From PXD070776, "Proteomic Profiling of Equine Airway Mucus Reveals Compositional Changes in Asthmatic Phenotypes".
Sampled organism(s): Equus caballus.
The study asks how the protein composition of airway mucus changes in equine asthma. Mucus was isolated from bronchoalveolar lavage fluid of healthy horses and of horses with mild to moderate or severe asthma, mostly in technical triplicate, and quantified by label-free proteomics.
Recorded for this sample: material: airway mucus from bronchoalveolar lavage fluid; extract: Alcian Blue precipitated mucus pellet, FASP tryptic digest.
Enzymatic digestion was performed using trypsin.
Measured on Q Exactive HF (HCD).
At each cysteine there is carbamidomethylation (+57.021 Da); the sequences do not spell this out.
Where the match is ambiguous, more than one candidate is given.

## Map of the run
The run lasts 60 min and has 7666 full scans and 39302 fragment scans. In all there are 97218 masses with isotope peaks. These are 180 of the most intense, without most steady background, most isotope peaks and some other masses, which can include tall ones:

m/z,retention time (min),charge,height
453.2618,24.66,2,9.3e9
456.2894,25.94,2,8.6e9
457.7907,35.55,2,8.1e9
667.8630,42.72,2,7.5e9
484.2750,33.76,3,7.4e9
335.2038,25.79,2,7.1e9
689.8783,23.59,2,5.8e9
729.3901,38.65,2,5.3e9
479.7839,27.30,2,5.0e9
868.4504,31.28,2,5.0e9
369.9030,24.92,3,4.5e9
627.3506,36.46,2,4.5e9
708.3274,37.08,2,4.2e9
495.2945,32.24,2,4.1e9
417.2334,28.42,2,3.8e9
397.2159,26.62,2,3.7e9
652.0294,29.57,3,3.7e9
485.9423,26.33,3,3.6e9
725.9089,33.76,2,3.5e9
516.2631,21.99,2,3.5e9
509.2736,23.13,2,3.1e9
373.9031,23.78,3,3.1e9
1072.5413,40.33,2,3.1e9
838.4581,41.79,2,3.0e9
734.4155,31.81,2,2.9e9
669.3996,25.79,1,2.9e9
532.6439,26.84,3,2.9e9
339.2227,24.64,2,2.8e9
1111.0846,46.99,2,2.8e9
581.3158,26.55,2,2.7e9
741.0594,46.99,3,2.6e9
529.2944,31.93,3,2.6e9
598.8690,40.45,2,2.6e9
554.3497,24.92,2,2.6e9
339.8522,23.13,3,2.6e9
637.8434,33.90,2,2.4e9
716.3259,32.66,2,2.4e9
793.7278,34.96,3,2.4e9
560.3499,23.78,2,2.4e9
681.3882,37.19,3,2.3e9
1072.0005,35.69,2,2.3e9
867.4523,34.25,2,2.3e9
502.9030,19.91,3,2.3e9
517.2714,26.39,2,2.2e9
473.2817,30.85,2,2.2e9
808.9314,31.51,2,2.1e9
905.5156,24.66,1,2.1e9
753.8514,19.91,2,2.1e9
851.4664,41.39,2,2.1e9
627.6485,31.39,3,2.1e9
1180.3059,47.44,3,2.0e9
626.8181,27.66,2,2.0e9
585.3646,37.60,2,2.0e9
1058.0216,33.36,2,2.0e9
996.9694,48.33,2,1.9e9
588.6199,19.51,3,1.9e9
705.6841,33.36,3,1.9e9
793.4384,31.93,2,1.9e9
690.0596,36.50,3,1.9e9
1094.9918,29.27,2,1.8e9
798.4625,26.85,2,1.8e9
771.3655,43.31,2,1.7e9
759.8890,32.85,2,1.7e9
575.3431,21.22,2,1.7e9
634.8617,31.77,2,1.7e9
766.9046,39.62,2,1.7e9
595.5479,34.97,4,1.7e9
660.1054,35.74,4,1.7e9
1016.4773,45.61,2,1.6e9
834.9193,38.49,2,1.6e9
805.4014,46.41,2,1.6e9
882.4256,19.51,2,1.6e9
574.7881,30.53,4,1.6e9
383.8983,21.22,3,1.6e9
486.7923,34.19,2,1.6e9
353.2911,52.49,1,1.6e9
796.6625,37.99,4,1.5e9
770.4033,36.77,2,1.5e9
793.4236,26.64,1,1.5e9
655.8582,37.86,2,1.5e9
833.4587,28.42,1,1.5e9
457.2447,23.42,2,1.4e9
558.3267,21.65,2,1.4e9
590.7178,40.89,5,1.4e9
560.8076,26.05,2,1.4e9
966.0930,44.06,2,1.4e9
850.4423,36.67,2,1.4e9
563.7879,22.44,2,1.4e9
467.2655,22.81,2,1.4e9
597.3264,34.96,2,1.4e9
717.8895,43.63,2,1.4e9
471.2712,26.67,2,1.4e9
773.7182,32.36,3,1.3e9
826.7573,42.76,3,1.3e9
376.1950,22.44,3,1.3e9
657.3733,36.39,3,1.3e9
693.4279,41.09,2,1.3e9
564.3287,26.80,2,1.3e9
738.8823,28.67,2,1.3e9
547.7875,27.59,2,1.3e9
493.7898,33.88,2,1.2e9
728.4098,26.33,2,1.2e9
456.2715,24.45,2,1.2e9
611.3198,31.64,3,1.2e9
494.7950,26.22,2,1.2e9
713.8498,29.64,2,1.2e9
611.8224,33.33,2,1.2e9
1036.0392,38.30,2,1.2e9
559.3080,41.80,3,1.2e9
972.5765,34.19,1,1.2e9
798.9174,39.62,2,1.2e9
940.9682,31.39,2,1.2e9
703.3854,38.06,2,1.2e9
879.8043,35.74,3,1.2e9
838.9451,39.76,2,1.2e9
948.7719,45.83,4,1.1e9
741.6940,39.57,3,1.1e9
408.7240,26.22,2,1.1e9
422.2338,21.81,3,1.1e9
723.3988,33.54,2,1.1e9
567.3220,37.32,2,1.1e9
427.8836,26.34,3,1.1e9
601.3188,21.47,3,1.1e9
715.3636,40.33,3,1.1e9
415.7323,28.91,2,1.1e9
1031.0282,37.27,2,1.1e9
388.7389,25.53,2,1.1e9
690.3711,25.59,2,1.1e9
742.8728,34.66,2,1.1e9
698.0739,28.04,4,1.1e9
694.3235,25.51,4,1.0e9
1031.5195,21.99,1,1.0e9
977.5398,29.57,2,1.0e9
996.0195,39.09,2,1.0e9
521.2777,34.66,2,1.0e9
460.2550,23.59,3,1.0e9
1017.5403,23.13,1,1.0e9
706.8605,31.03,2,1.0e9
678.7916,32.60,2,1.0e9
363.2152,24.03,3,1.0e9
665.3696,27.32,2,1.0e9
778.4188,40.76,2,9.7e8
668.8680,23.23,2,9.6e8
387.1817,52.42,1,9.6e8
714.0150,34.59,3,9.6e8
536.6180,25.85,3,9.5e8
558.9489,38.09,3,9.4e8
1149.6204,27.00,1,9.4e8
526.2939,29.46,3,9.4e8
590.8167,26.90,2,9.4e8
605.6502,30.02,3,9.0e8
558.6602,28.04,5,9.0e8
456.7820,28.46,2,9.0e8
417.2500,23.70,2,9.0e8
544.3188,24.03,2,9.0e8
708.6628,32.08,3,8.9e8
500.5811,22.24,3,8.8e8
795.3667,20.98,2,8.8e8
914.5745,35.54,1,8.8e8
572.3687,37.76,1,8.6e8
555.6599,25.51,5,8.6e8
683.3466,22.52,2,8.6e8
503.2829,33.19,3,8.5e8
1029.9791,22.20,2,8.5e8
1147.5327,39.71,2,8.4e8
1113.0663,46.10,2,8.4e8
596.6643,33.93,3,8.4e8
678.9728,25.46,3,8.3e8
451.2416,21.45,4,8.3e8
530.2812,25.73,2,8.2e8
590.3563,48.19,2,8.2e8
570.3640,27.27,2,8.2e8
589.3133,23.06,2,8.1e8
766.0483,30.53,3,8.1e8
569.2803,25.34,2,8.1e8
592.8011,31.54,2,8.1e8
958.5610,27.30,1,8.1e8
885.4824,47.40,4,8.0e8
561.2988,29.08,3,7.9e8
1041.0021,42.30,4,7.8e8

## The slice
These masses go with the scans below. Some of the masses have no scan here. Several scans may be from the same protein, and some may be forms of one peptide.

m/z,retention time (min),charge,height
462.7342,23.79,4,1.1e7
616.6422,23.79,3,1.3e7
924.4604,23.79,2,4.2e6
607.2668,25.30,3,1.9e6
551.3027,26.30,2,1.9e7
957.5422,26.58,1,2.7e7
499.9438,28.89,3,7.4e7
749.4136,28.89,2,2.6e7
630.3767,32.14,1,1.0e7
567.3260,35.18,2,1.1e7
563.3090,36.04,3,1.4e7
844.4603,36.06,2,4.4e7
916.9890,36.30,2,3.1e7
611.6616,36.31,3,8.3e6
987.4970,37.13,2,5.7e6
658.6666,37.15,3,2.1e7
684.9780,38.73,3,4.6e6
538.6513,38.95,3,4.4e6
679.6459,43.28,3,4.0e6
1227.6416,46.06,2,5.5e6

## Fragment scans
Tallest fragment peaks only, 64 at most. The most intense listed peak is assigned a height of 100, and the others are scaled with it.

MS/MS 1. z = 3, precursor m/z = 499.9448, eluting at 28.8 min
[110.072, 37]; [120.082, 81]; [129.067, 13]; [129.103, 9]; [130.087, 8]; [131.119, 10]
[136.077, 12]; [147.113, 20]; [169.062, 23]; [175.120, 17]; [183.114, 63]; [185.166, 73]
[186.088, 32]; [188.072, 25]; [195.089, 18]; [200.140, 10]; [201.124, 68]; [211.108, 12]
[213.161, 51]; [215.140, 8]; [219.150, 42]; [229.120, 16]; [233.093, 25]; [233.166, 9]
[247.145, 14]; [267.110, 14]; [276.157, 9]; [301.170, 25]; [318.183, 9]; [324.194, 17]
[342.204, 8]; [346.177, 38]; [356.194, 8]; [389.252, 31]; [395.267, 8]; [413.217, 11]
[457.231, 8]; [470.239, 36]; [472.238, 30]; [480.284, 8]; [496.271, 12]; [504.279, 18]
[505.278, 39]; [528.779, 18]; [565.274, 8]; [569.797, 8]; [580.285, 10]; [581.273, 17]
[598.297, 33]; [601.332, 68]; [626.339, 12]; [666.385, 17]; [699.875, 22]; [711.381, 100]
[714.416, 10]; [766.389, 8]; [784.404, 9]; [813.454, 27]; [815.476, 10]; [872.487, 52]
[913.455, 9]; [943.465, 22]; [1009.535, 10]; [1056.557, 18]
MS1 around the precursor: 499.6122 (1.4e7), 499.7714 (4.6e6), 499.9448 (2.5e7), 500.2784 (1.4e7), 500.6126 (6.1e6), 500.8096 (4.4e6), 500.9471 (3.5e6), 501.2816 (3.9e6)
Rank 1: VFLEHGTLPDTLR (confidence 0.99)
Source protein: Integrin beta (ITGB2, A0A5F5PT22)
Matched peaks: 175.12 -> y1, 389.25 -> y3, 504.28 -> y4, 601.33 -> y5, 301.17 -> y5++, 714.42 -> y6, 815.48 -> y7, 872.49 -> y8, 1009.54 -> y9, 505.28 -> y9++, 569.80 -> y10++, 699.88 -> y12++, 247.15 -> b2, 626.34 -> b5, 784.40 -> b7, 496.27 -> y9-H2O++, 766.39 -> b7-H2O, 219.15 -> a2, 110.07 -> imm. H, 120.08 -> imm. F

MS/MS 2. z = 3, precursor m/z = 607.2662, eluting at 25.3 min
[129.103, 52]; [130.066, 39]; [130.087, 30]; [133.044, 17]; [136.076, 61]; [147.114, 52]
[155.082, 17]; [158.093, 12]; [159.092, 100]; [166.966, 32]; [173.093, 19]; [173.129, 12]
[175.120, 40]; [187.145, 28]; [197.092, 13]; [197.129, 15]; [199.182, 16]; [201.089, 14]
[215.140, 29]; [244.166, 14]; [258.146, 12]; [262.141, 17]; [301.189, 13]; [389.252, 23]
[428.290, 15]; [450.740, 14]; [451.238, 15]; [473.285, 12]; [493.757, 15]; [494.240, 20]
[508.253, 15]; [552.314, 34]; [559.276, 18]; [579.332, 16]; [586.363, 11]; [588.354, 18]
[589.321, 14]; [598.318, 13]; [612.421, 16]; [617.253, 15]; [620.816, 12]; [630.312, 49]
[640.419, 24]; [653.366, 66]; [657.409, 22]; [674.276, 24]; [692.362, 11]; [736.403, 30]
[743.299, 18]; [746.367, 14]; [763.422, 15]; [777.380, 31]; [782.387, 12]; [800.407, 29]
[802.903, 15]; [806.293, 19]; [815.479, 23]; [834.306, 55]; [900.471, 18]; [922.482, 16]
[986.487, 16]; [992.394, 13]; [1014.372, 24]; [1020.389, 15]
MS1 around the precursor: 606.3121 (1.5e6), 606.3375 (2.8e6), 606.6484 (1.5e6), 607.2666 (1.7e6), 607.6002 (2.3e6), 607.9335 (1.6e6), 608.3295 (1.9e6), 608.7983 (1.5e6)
Rank 1: ERDSEGCWM(+15.99)TYTLR (confidence 0.99)
Source protein: Integrin beta (ITGB2, A0A5F5PT22)
Matched peaks: 175.12 -> y1, 389.25 -> y3, 552.31 -> y4, 653.37 -> y5, 800.41 -> y6, 986.49 -> y7, 617.25 -> b5, 674.28 -> b6, 834.31 -> b7, 1020.39 -> b8, 158.09 -> y1-NH3, 736.40 -> y6-CH4SO, 782.39 -> y6-H2O, 922.48 -> y7-CH4SO, 992.39 -> a8, 133.04 -> imm. C(cam), 136.08 -> imm. Y, 159.09 -> imm. W

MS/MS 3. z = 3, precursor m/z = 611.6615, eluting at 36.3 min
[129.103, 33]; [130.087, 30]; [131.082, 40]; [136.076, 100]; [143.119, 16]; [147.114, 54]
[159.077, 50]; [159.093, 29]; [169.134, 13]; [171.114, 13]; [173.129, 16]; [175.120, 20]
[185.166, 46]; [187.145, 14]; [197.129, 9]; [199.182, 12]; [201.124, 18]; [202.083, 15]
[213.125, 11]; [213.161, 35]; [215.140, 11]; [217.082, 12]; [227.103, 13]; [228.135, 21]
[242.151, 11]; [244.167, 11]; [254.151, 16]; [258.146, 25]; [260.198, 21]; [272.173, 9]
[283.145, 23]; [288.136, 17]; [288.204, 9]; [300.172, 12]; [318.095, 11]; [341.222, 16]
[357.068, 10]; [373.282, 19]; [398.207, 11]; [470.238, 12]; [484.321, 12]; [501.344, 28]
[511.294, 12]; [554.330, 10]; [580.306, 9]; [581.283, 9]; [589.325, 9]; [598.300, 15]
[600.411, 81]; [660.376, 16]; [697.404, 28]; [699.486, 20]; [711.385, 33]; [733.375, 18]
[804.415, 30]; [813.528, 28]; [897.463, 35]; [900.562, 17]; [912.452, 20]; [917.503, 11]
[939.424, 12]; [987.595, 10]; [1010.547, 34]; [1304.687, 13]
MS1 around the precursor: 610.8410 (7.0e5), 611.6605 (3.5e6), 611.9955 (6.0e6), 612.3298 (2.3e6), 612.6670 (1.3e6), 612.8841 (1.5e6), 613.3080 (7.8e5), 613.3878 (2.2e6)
Rank 1: SAVGTLSDDSSNVVQLIK (confidence 0.99)
Source protein: Integrin beta (ITGB2, A0A5F5PT22)
Matched peaks: 147.11 -> y1, 260.20 -> y2, 373.28 -> y3, 187.15 -> y3++, 501.34 -> y4, 600.41 -> y5, 699.49 -> y6, 813.53 -> y7, 900.56 -> y8, 987.60 -> y9, 1304.69 -> y12, 159.08 -> b2, 258.15 -> b3, 129.10 -> y1-H2O, 130.09 -> y1-NH3, 484.32 -> y4-NH3, 398.21 -> b5-H2O, 511.29 -> b6-H2O, 131.08 -> a2, 228.14 -> internal AVG, 318.10 -> internal SDD, 341.22 -> internal VQL

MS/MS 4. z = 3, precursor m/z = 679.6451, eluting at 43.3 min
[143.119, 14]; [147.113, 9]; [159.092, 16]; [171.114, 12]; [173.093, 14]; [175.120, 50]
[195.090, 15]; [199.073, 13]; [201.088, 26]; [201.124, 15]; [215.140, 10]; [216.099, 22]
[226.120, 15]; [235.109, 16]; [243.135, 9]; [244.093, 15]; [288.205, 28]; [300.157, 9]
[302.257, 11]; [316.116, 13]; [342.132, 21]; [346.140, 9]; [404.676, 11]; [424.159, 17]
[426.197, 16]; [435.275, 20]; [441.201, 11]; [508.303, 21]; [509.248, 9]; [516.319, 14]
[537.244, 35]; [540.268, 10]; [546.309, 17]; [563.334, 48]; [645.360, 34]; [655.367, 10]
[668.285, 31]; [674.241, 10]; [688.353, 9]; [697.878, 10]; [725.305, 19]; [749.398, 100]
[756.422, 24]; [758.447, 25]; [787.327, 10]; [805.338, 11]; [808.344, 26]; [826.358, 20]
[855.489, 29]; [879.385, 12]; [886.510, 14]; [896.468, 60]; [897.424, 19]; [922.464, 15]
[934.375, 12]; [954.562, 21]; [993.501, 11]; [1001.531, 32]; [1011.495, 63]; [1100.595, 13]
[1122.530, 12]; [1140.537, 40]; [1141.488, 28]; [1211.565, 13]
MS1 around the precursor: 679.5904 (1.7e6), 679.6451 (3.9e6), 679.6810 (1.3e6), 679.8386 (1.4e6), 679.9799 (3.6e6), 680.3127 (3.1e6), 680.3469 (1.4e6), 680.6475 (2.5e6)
Rank 1: GHNDLMGTAEDFADQFLR (confidence 0.99)
Source protein: Surfeit locus protein 4 (SURF4, A0A9L0SKY1)
Matched peaks: 175.12 -> y1, 288.21 -> y2, 435.28 -> y3, 563.33 -> y4, 749.40 -> y6, 896.47 -> y7, 1011.50 -> y8, 1140.54 -> y9, 1211.57 -> y10, 195.09 -> b2, 424.16 -> b4, 537.24 -> b5, 668.29 -> b6, 725.31 -> b7, 826.36 -> b8, 546.31 -> y4-NH3, 1122.53 -> y9-H2O, 808.34 -> b8-H2O, 404.68 -> b8-H2O++, 879.39 -> b9-H2O, 509.25 -> a5, 173.09 -> internal TA, 201.09 -> internal AE, 216.10 -> internal DQ-CO, 244.09 -> internal DQ, 316.12 -> internal AED

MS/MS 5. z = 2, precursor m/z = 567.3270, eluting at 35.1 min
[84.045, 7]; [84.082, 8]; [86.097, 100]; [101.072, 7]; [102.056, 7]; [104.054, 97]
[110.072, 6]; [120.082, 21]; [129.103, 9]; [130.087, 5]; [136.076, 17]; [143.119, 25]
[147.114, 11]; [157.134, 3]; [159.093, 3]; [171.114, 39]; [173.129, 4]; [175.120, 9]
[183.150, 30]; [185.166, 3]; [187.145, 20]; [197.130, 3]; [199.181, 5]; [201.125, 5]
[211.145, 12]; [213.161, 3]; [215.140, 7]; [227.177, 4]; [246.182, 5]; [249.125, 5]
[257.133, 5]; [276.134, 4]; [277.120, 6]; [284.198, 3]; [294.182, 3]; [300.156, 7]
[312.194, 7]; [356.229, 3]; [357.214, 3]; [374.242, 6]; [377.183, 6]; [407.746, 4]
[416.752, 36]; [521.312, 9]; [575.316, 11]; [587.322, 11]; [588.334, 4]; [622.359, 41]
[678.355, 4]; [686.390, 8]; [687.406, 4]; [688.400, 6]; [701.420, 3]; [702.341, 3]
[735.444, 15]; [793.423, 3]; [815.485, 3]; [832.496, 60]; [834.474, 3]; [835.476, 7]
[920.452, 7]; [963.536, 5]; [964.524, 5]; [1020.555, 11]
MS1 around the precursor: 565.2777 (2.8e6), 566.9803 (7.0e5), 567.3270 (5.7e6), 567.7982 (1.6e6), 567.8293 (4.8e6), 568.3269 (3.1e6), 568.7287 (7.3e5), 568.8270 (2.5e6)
Rank 1: IGMPITFQVK (confidence 0.99)
Source protein: Integrin beta (ITGB2, A0A5F5PT22)
Matched peaks: 147.11 -> y1, 246.18 -> y2, 374.24 -> y3, 521.31 -> y4, 622.36 -> y5, 735.44 -> y6, 832.50 -> y7, 416.75 -> y7++, 963.54 -> y8, 1020.56 -> y9, 171.11 -> b2, 129.10 -> y1-H2O, 130.09 -> y1-NH3, 356.23 -> y3-H2O, 357.21 -> y3-NH3, 407.75 -> y7-H2O++, 143.12 -> a2, 183.15 -> internal PI-CO, 187.15 -> internal IT-CO, 197.13 -> internal IT-H2O, 211.15 -> internal PI, 215.14 -> internal IT, 249.13 -> internal TF, 276.13 -> internal FQ, 294.18 -> internal PIT-H2O, 312.19 -> internal PIT, 377.18 -> internal TFQ, 587.32 -> internal PITFQ, 686.39 -> internal PITFQV, 84.05 -> imm. Q-NH3, 84.08 -> imm. K-NH3, 86.10 -> imm. L/I, 101.07 -> imm. Q, 104.05 -> imm. M, 120.08 -> imm. F

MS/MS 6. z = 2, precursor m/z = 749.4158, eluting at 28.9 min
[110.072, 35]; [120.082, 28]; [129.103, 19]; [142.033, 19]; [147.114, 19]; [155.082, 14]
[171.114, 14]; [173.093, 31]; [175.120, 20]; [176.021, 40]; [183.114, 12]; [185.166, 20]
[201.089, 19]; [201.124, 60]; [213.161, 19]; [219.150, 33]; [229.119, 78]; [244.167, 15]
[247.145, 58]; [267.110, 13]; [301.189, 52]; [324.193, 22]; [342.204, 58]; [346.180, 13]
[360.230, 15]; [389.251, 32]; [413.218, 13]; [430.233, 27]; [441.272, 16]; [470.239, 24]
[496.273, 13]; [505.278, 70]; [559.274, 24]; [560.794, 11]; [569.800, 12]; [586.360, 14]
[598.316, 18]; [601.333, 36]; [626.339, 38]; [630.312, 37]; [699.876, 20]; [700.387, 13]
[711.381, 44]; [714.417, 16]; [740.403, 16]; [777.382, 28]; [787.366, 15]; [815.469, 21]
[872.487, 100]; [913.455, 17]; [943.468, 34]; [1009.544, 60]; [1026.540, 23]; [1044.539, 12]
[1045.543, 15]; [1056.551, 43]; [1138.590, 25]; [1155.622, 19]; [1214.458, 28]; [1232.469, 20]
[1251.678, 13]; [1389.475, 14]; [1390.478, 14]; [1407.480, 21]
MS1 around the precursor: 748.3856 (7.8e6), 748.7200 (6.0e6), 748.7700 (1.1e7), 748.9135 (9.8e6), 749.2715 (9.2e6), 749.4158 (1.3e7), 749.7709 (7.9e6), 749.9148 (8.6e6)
The same neutral mass as scan 1, at another charge and at about the same time. Shared peaks include scan 1's y5, y6, y7, y8, y9, y9++, y10++ and y12++.
Rank 1: VFLEHGTLPDTLR (confidence 0.90)
Source protein: Integrin beta (ITGB2, A0A5F5PT22)
Matched peaks: 175.12 -> y1, 389.25 -> y3, 601.33 -> y5, 714.42 -> y6, 815.47 -> y7, 872.49 -> y8, 1009.54 -> y9, 505.28 -> y9++, 1138.59 -> y10, 569.80 -> y10++, 1251.68 -> y11, 699.88 -> y12++, 247.15 -> b2, 360.23 -> b3, 626.34 -> b5, 496.27 -> y9-H2O++, 560.79 -> y10-H2O++, 219.15 -> a2, 740.40 -> p-H2O++, 110.07 -> imm. H, 120.08 -> imm. F

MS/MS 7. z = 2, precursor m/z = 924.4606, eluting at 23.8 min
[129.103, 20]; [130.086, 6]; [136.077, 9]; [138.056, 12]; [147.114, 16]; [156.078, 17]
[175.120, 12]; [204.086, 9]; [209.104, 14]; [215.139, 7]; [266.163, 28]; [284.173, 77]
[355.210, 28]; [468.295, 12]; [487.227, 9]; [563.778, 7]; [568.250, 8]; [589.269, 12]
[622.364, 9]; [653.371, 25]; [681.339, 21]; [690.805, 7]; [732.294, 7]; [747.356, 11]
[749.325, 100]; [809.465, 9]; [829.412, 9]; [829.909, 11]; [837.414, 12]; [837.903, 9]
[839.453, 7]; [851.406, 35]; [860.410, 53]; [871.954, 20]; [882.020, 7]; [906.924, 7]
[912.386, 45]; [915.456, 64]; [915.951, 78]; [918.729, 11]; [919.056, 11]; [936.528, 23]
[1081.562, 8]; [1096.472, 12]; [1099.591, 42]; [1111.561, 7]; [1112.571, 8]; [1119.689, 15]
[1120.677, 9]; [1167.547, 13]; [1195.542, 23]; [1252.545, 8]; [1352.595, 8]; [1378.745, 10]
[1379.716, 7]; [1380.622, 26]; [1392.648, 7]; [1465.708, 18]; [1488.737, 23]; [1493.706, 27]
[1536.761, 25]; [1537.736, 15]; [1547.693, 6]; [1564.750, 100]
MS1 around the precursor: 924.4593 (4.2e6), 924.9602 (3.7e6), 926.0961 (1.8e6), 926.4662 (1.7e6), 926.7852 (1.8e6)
Rank 1: RSNEFDYPSVGQLAHK (confidence 0.99)
Source protein: Integrin beta (ITGB2, A0A5F5PT22)
Matched peaks: 147.11 -> y1, 284.17 -> y2, 355.21 -> y3, 468.30 -> y4, 653.37 -> y6, 936.53 -> y9, 1099.59 -> y10, 487.23 -> b4, 749.33 -> b6, 912.39 -> b7, 1096.47 -> b9, 1195.54 -> b10, 1380.62 -> b12, 1493.71 -> b13, 747.36 -> b13++, 1564.75 -> b14, 851.41 -> b15++, 129.10 -> y1-H2O, 130.09 -> y1-NH3, 266.16 -> y2-H2O, 732.29 -> b6-NH3, 589.27 -> b10-H2O++, 1167.55 -> a10, 1465.71 -> a13, 915.46 -> p-H2O++, 915.95 -> p-NH3++, 209.10 -> internal AH, 136.08 -> imm. Y

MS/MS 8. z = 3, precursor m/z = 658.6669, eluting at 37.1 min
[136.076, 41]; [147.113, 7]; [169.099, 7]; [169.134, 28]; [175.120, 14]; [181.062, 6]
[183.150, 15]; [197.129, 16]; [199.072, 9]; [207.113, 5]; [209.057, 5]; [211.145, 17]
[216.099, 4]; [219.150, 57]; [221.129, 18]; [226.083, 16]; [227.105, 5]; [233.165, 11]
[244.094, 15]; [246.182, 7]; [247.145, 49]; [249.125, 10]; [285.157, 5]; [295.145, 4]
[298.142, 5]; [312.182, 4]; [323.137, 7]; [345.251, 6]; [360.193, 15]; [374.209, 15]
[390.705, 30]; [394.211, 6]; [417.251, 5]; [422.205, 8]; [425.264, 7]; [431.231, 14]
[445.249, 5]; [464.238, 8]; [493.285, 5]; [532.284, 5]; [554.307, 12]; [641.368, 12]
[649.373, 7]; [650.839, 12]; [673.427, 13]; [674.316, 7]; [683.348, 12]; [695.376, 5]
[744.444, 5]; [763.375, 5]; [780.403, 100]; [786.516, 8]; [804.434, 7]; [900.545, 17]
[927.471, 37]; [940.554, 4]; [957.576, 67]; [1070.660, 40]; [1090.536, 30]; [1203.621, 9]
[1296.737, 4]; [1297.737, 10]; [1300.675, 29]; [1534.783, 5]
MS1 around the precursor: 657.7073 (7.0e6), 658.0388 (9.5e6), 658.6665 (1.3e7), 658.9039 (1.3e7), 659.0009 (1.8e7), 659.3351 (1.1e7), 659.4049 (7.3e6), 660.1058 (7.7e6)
Rank 1: ENPVYAPLYFPEELHR (confidence 0.99)
Source protein: Heme oxygenase 1 (HMOX1, A0A9L0R3K7)
Matched peaks: 175.12 -> y1, 312.18 -> y2, 425.26 -> y3, 554.31 -> y4, 683.35 -> y5, 780.40 -> y6, 390.71 -> y6++, 927.47 -> y7, 464.24 -> y7++, 1090.54 -> y8, 1203.62 -> y9, 1300.68 -> y10, 650.84 -> y10++, 1534.78 -> y12, 244.09 -> b2, 674.32 -> b6, 763.38 -> y6-NH3, 226.08 -> b2-H2O, 323.14 -> b3-H2O, 422.21 -> b4-H2O, 216.10 -> a2, 169.10 -> internal AP, 169.13 -> internal PV-CO, 183.15 -> internal PL-CO, 197.13 -> internal PV, 211.15 -> internal PL, 227.11 -> internal PE, 360.19 -> internal PVY, 374.21 -> internal PLY, 431.23 -> internal PVYA, 445.25 -> internal YAPL, 641.37 -> internal PVYAPL, 136.08 -> imm. Y

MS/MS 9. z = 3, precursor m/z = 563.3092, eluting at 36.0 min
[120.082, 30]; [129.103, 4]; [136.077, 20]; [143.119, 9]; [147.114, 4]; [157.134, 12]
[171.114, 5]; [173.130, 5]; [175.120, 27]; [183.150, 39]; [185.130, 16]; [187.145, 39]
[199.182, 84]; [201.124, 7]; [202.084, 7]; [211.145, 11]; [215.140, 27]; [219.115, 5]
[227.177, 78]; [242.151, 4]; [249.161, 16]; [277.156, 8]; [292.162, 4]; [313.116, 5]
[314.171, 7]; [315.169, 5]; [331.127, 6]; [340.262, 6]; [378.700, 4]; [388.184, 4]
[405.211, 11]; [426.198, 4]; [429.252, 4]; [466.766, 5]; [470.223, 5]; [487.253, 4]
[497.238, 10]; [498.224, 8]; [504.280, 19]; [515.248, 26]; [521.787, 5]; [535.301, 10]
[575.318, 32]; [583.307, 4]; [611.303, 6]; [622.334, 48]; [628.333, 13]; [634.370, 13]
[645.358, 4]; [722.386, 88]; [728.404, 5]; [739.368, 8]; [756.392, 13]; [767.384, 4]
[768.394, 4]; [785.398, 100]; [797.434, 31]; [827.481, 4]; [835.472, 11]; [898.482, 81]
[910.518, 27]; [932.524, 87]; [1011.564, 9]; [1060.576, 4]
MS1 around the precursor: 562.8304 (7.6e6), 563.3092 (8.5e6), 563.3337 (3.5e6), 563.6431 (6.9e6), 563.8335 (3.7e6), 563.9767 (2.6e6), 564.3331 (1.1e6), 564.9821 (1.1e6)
Rank 1: LAESNIQPIFAVTER (confidence 0.99)
Source protein: Integrin beta (ITGB2, A0A5F5PT22)
Matched peaks: 175.12 -> y1, 405.21 -> y3, 504.28 -> y4, 575.32 -> y5, 722.39 -> y6, 835.47 -> y7, 932.52 -> y8, 466.77 -> y8++, 1060.58 -> y9, 185.13 -> b2, 314.17 -> b3, 515.25 -> b5, 628.33 -> b6, 756.39 -> b7, 388.18 -> y3-NH3, 487.25 -> y4-NH3, 521.79 -> y9-H2O++, 497.24 -> b5-H2O, 498.22 -> b5-NH3, 611.30 -> b6-NH3, 739.37 -> b7-NH3, 157.13 -> a2, 313.12 -> internal ESN-H2O, 315.17 -> internal SNI, 331.13 -> internal ESN, 429.25 -> internal PIFA, 120.08 -> imm. F

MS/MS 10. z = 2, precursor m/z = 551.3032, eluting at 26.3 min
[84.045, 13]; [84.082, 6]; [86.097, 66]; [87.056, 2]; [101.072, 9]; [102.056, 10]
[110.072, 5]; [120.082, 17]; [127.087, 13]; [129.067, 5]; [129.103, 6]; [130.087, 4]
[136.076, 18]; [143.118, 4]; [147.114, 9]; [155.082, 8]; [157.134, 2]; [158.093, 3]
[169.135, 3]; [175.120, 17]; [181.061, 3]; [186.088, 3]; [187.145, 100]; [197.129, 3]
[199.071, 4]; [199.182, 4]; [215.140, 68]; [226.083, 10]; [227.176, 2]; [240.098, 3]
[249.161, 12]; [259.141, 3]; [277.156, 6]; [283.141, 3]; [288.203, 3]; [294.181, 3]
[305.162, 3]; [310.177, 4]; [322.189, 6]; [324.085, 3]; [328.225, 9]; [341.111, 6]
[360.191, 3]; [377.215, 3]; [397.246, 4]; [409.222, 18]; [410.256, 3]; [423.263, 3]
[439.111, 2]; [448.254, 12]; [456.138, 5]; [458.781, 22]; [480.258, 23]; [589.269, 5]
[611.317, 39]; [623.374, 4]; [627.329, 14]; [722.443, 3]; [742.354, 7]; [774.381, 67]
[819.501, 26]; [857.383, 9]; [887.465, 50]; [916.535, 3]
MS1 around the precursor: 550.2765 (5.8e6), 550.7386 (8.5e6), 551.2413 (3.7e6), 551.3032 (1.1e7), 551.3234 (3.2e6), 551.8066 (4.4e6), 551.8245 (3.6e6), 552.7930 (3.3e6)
Rank 1: TLIYATYTR (confidence 0.95)
Source protein: Immmunoglobulin lambda light chain variable region (IGL, A0A0A1E6E2)
Matched peaks: 175.12 -> y1, 611.32 -> y5, 774.38 -> y6, 887.47 -> y7, 215.14 -> b2, 328.23 -> b3, 158.09 -> y1-NH3, 259.14 -> y2-NH3, 197.13 -> b2-H2O, 187.15 -> a2, 199.18 -> internal LI-CO, 227.18 -> internal LI, 249.16 -> internal IY-CO, 277.16 -> internal IY, 86.10 -> imm. L/I, 136.08 -> imm. Y
Likely co-fragmented peptide: ENDDFASFR [z=2] - 322.19 -> y2, 409.22 -> y3, 480.26 -> y4, 627.33 -> y5, 742.35 -> y6, 857.38 -> y7

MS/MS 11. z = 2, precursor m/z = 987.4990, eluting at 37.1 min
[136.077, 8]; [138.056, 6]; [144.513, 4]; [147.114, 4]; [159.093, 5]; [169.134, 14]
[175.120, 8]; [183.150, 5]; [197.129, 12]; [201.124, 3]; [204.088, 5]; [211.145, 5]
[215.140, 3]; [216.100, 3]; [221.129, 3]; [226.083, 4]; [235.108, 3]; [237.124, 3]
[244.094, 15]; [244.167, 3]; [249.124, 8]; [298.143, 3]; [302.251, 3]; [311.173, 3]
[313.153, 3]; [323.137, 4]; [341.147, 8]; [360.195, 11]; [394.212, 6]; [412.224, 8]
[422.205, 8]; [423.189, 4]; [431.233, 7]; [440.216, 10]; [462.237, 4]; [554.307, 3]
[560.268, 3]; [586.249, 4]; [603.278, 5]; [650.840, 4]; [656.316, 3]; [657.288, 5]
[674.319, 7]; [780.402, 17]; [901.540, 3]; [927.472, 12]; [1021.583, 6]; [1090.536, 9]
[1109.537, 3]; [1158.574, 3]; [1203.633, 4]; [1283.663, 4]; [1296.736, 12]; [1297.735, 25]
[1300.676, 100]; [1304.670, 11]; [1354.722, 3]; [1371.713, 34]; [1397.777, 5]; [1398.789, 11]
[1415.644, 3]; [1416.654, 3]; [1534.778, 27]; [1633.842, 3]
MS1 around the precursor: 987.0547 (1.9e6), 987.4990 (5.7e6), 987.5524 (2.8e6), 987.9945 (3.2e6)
Same neutral mass as scan 8, in a different charge state and at about the same time. Shared peaks include that scan's y1, y4, y6, y7, y8, y10, y10++ and y12.
Rank 1: ENPVYAPLYFPEELHR (confidence 0.99)
Source protein: Heme oxygenase 1 (HMOX1, A0A9L0R3K7)
Matched peaks: 175.12 -> y1, 554.31 -> y4, 780.40 -> y6, 927.47 -> y7, 1090.54 -> y8, 1300.68 -> y10, 650.84 -> y10++, 1371.71 -> y11, 1534.78 -> y12, 1633.84 -> y13, 244.09 -> b2, 341.15 -> b3, 440.22 -> b4, 603.28 -> b5, 674.32 -> b6, 226.08 -> b2-H2O, 323.14 -> b3-H2O, 422.21 -> b4-H2O, 423.19 -> b4-NH3, 586.25 -> b5-NH3, 657.29 -> b6-NH3, 216.10 -> a2, 313.15 -> a3, 412.22 -> a4, 169.13 -> internal PV-CO, 183.15 -> internal PL-CO, 197.13 -> internal PV, 211.15 -> internal PL, 235.11 -> internal YA, 311.17 -> internal NPV, 360.20 -> internal PVY, 431.23 -> internal PVYA, 136.08 -> imm. Y

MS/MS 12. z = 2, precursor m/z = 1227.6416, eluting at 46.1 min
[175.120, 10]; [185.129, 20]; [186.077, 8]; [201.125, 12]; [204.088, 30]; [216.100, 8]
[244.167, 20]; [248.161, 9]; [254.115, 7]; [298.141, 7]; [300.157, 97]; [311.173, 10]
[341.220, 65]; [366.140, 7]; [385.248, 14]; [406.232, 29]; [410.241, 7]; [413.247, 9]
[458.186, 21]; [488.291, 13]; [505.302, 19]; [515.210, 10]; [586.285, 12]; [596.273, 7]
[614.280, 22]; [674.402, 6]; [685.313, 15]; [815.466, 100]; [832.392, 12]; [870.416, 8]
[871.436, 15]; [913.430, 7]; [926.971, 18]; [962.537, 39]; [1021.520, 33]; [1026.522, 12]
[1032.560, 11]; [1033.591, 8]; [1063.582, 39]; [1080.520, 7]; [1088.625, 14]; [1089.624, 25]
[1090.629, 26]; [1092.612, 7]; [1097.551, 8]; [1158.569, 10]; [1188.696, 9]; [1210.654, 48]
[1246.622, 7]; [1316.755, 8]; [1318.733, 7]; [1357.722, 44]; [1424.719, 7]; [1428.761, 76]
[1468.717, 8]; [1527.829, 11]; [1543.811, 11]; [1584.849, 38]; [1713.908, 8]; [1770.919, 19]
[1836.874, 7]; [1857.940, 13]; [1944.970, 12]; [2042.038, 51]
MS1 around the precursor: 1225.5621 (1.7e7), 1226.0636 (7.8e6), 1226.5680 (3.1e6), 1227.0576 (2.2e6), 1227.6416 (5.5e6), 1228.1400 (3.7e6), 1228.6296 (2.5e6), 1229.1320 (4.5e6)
Rank 1: ALDLPSSGEGVAFFTFPNVVSATK (confidence 0.99)
Source protein: Heme oxygenase 1 (HMOX1, A0A9L0R3K7)
Matched peaks: 248.16 -> y2, 406.23 -> y4, 505.30 -> y5, 815.47 -> y8, 962.54 -> y9, 1063.58 -> y10, 1210.65 -> y11, 1357.72 -> y12, 1428.76 -> y13, 1527.83 -> y14, 1584.85 -> y15, 1713.91 -> y16, 1770.92 -> y17, 1857.94 -> y18, 1944.97 -> y19, 2042.04 -> y20, 1021.52 -> y20++, 185.13 -> b2, 300.16 -> b3, 413.25 -> b4, 870.42 -> b9, 1026.52 -> b11, 1097.55 -> b12, 385.25 -> a4, 311.17 -> internal PNV, 410.24 -> internal PNVV, 515.21 -> internal PSSGEG

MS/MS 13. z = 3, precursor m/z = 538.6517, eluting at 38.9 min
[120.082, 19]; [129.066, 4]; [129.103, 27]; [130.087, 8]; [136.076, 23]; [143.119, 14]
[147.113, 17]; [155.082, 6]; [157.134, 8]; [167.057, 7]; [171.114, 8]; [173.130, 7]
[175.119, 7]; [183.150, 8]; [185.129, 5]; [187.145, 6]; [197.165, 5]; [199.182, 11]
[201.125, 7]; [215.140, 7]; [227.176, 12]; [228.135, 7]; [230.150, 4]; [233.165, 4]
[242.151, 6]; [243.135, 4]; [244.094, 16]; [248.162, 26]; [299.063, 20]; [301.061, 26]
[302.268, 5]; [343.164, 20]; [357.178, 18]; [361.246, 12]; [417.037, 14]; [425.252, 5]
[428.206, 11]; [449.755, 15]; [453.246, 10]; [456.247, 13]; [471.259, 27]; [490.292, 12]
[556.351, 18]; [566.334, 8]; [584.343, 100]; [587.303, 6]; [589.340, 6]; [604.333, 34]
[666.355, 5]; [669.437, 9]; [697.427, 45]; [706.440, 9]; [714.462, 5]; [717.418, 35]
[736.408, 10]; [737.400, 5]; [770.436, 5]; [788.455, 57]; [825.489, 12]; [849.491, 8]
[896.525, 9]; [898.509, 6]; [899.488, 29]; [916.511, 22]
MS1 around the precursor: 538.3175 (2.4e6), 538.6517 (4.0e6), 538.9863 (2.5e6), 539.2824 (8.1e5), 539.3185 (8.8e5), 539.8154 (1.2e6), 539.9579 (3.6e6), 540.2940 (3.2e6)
Rank 1: KLGGDLLQALNEITK isolated at M+1 (confidence 0.99)
Source protein: Integrin beta (ITGB2, A0A5F5PT22)
Matched peaks: 147.11 -> y1, 248.16 -> y2, 361.25 -> y3, 490.29 -> y4, 604.33 -> y5, 717.42 -> y6, 788.46 -> y7, 916.51 -> y8, 471.26 -> b5, 584.34 -> b6, 697.43 -> b7, 825.49 -> b8, 896.53 -> b9, 129.10 -> y1-H2O, 130.09 -> y1-NH3, 230.15 -> y2-H2O, 587.30 -> y5-NH3, 898.51 -> y8-H2O, 899.49 -> y8-NH3, 449.76 -> y8-H2O++, 453.25 -> b5-H2O, 566.33 -> b6-H2O, 556.35 -> a6, 669.44 -> a7, 143.12 -> internal LG-CO, 157.13 -> internal AL-CO, 171.11 -> internal LG, 185.13 -> internal AL, 187.15 -> internal IT-CO, 199.18 -> internal LL-CO, 215.14 -> internal IT, 227.18 -> internal LL, 228.14 -> internal LN, 242.15 -> internal LQ, 243.14 -> internal EI, 244.09 -> internal NE, 343.16 -> internal LGGD, 357.18 -> internal LNE

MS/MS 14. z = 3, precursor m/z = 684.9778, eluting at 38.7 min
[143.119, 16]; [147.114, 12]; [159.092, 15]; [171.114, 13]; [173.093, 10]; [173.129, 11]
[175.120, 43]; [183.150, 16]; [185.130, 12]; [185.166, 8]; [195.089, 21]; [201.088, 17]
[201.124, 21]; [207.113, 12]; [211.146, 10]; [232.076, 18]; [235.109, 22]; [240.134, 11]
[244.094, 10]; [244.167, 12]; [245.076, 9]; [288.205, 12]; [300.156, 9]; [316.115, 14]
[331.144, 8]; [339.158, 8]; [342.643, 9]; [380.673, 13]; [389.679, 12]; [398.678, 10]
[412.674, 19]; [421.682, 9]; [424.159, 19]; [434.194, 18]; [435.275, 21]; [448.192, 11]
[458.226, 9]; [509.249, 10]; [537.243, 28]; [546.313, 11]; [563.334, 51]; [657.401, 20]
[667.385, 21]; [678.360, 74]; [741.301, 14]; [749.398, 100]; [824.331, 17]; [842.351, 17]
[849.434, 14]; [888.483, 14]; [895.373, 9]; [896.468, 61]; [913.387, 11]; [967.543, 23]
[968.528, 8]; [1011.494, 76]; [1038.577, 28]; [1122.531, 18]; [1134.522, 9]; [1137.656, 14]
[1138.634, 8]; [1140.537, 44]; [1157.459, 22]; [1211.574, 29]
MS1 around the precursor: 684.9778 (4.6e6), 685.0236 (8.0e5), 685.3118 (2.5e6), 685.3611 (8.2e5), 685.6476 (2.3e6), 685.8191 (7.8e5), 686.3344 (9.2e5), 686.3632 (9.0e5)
Relative to scan 4, this peptide measures about 16.00 Da heavier. Recurring here: scan 4's y2, y3, y4, y6, y7, y8, y9 and y10. Moved by the same mass: scan 4's b7 to 741.30, b8 to 842.35.
Rank 1: GHNDLM(+15.99)GTAEDFADQFLR (confidence 0.99)
Source protein: Surfeit locus protein 4 (SURF4, A0A9L0SKY1)
Matched peaks: 175.12 -> y1, 288.21 -> y2, 435.28 -> y3, 563.33 -> y4, 678.36 -> y5, 749.40 -> y6, 896.47 -> y7, 1011.49 -> y8, 1140.54 -> y9, 1211.57 -> y10, 195.09 -> b2, 424.16 -> b4, 537.24 -> b5, 342.64 -> b6++, 741.30 -> b7, 842.35 -> b8, 421.68 -> b8++, 913.39 -> b9, 1157.46 -> b11, 1122.53 -> y9-H2O, 412.67 -> b8-H2O++, 895.37 -> b9-H2O, 448.19 -> b9-H2O++, 509.25 -> a5, 173.09 -> internal TA, 201.09 -> internal AE, 244.09 -> internal DQ, 316.12 -> internal AED

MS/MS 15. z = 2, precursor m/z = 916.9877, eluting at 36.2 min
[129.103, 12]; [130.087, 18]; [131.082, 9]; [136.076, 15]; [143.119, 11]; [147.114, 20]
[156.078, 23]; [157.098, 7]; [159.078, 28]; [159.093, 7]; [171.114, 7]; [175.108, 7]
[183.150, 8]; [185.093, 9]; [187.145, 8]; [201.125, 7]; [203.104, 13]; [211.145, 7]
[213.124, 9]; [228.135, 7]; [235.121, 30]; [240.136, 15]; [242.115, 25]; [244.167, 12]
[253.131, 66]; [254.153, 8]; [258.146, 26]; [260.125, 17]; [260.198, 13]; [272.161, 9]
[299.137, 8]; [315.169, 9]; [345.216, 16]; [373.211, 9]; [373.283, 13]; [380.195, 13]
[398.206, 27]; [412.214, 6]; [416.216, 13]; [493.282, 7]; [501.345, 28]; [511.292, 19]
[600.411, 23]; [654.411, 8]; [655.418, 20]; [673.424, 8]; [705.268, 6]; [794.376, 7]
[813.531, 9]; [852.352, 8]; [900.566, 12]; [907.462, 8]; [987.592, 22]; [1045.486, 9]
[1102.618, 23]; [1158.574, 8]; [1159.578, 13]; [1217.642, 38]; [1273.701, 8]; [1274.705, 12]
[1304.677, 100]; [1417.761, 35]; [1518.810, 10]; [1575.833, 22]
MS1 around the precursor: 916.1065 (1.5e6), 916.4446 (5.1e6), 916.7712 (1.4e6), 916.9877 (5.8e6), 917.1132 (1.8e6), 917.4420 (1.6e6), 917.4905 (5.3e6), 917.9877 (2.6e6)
The same neutral mass as scan 3, at another charge and at about the same time. The peaks in common include scan 3's y1, y2, y3, y4, y5, y7, y9 and y12.
Rank 1: SAVGTLSDDSSNVVQLIK (confidence 0.99)
Source protein: Integrin beta (ITGB2, A0A5F5PT22)
Matched peaks: 147.11 -> y1, 260.20 -> y2, 373.28 -> y3, 501.35 -> y4, 600.41 -> y5, 813.53 -> y7, 987.59 -> y9, 1102.62 -> y10, 1217.64 -> y11, 1304.68 -> y12, 1417.76 -> y13, 1518.81 -> y14, 1575.83 -> y15, 159.08 -> b2, 258.15 -> b3, 315.17 -> b4, 416.22 -> b5, 129.10 -> y1-H2O, 130.09 -> y1-NH3, 240.14 -> b3-H2O, 398.21 -> b5-H2O, 511.29 -> b6-H2O, 131.08 -> a2, 143.12 -> internal AV-CO, 157.10 -> internal VG, 171.11 -> internal AV, 201.13 -> internal LS, 228.14 -> internal VQ, 254.15 -> internal GTL-H2O, 272.16 -> internal GTL

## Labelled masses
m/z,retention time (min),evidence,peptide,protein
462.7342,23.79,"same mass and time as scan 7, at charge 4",RSNEFDYPSVGQLAHK,ITGB2
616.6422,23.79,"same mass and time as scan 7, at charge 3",RSNEFDYPSVGQLAHK,ITGB2
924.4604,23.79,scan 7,RSNEFDYPSVGQLAHK,ITGB2
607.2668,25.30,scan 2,ERDSEGCWM(+15.99)TYTLR,ITGB2
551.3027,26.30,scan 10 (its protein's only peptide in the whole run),TLIYATYTR,IGL (rests on one peptide)
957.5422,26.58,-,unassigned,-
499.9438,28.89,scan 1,VFLEHGTLPDTLR,ITGB2
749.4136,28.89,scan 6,VFLEHGTLPDTLR,ITGB2
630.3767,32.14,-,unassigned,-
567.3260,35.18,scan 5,IGMPITFQVK,ITGB2
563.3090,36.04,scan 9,LAESNIQPIFAVTER,ITGB2
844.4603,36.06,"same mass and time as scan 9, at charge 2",LAESNIQPIFAVTER,ITGB2
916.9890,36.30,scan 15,SAVGTLSDDSSNVVQLIK,ITGB2
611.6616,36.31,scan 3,SAVGTLSDDSSNVVQLIK,ITGB2
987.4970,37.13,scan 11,ENPVYAPLYFPEELHR,HMOX1
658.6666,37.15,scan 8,ENPVYAPLYFPEELHR,HMOX1
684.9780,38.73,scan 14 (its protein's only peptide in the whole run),GHNDLM(+15.99)GTAEDFADQFLR,SURF4 (rests on one peptide)
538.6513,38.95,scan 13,KLGGDLLQALNEITK isolated at M+1,ITGB2
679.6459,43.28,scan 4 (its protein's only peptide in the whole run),GHNDLMGTAEDFADQFLR,SURF4 (rests on one peptide)
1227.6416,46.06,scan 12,ALDLPSSGEGVAFFTFPNVVSATK,HMOX1

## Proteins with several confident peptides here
- Scans 1, 2, 3, 5, 6, 7, 9, 13 and 15: 7 peptides of Integrin beta (ITGB2, A0A5F5PT22). These scans cover residues 249-263, 396-426, 441-458, 468-480, 506-515 and 766-779 of its 871 residues.
- Scans 8, 11 and 12: 2 peptides of Heme oxygenase 1 (HMOX1, A0A9L0R3K7). These scans cover residues 272-287 and 356-379 of its 490 residues.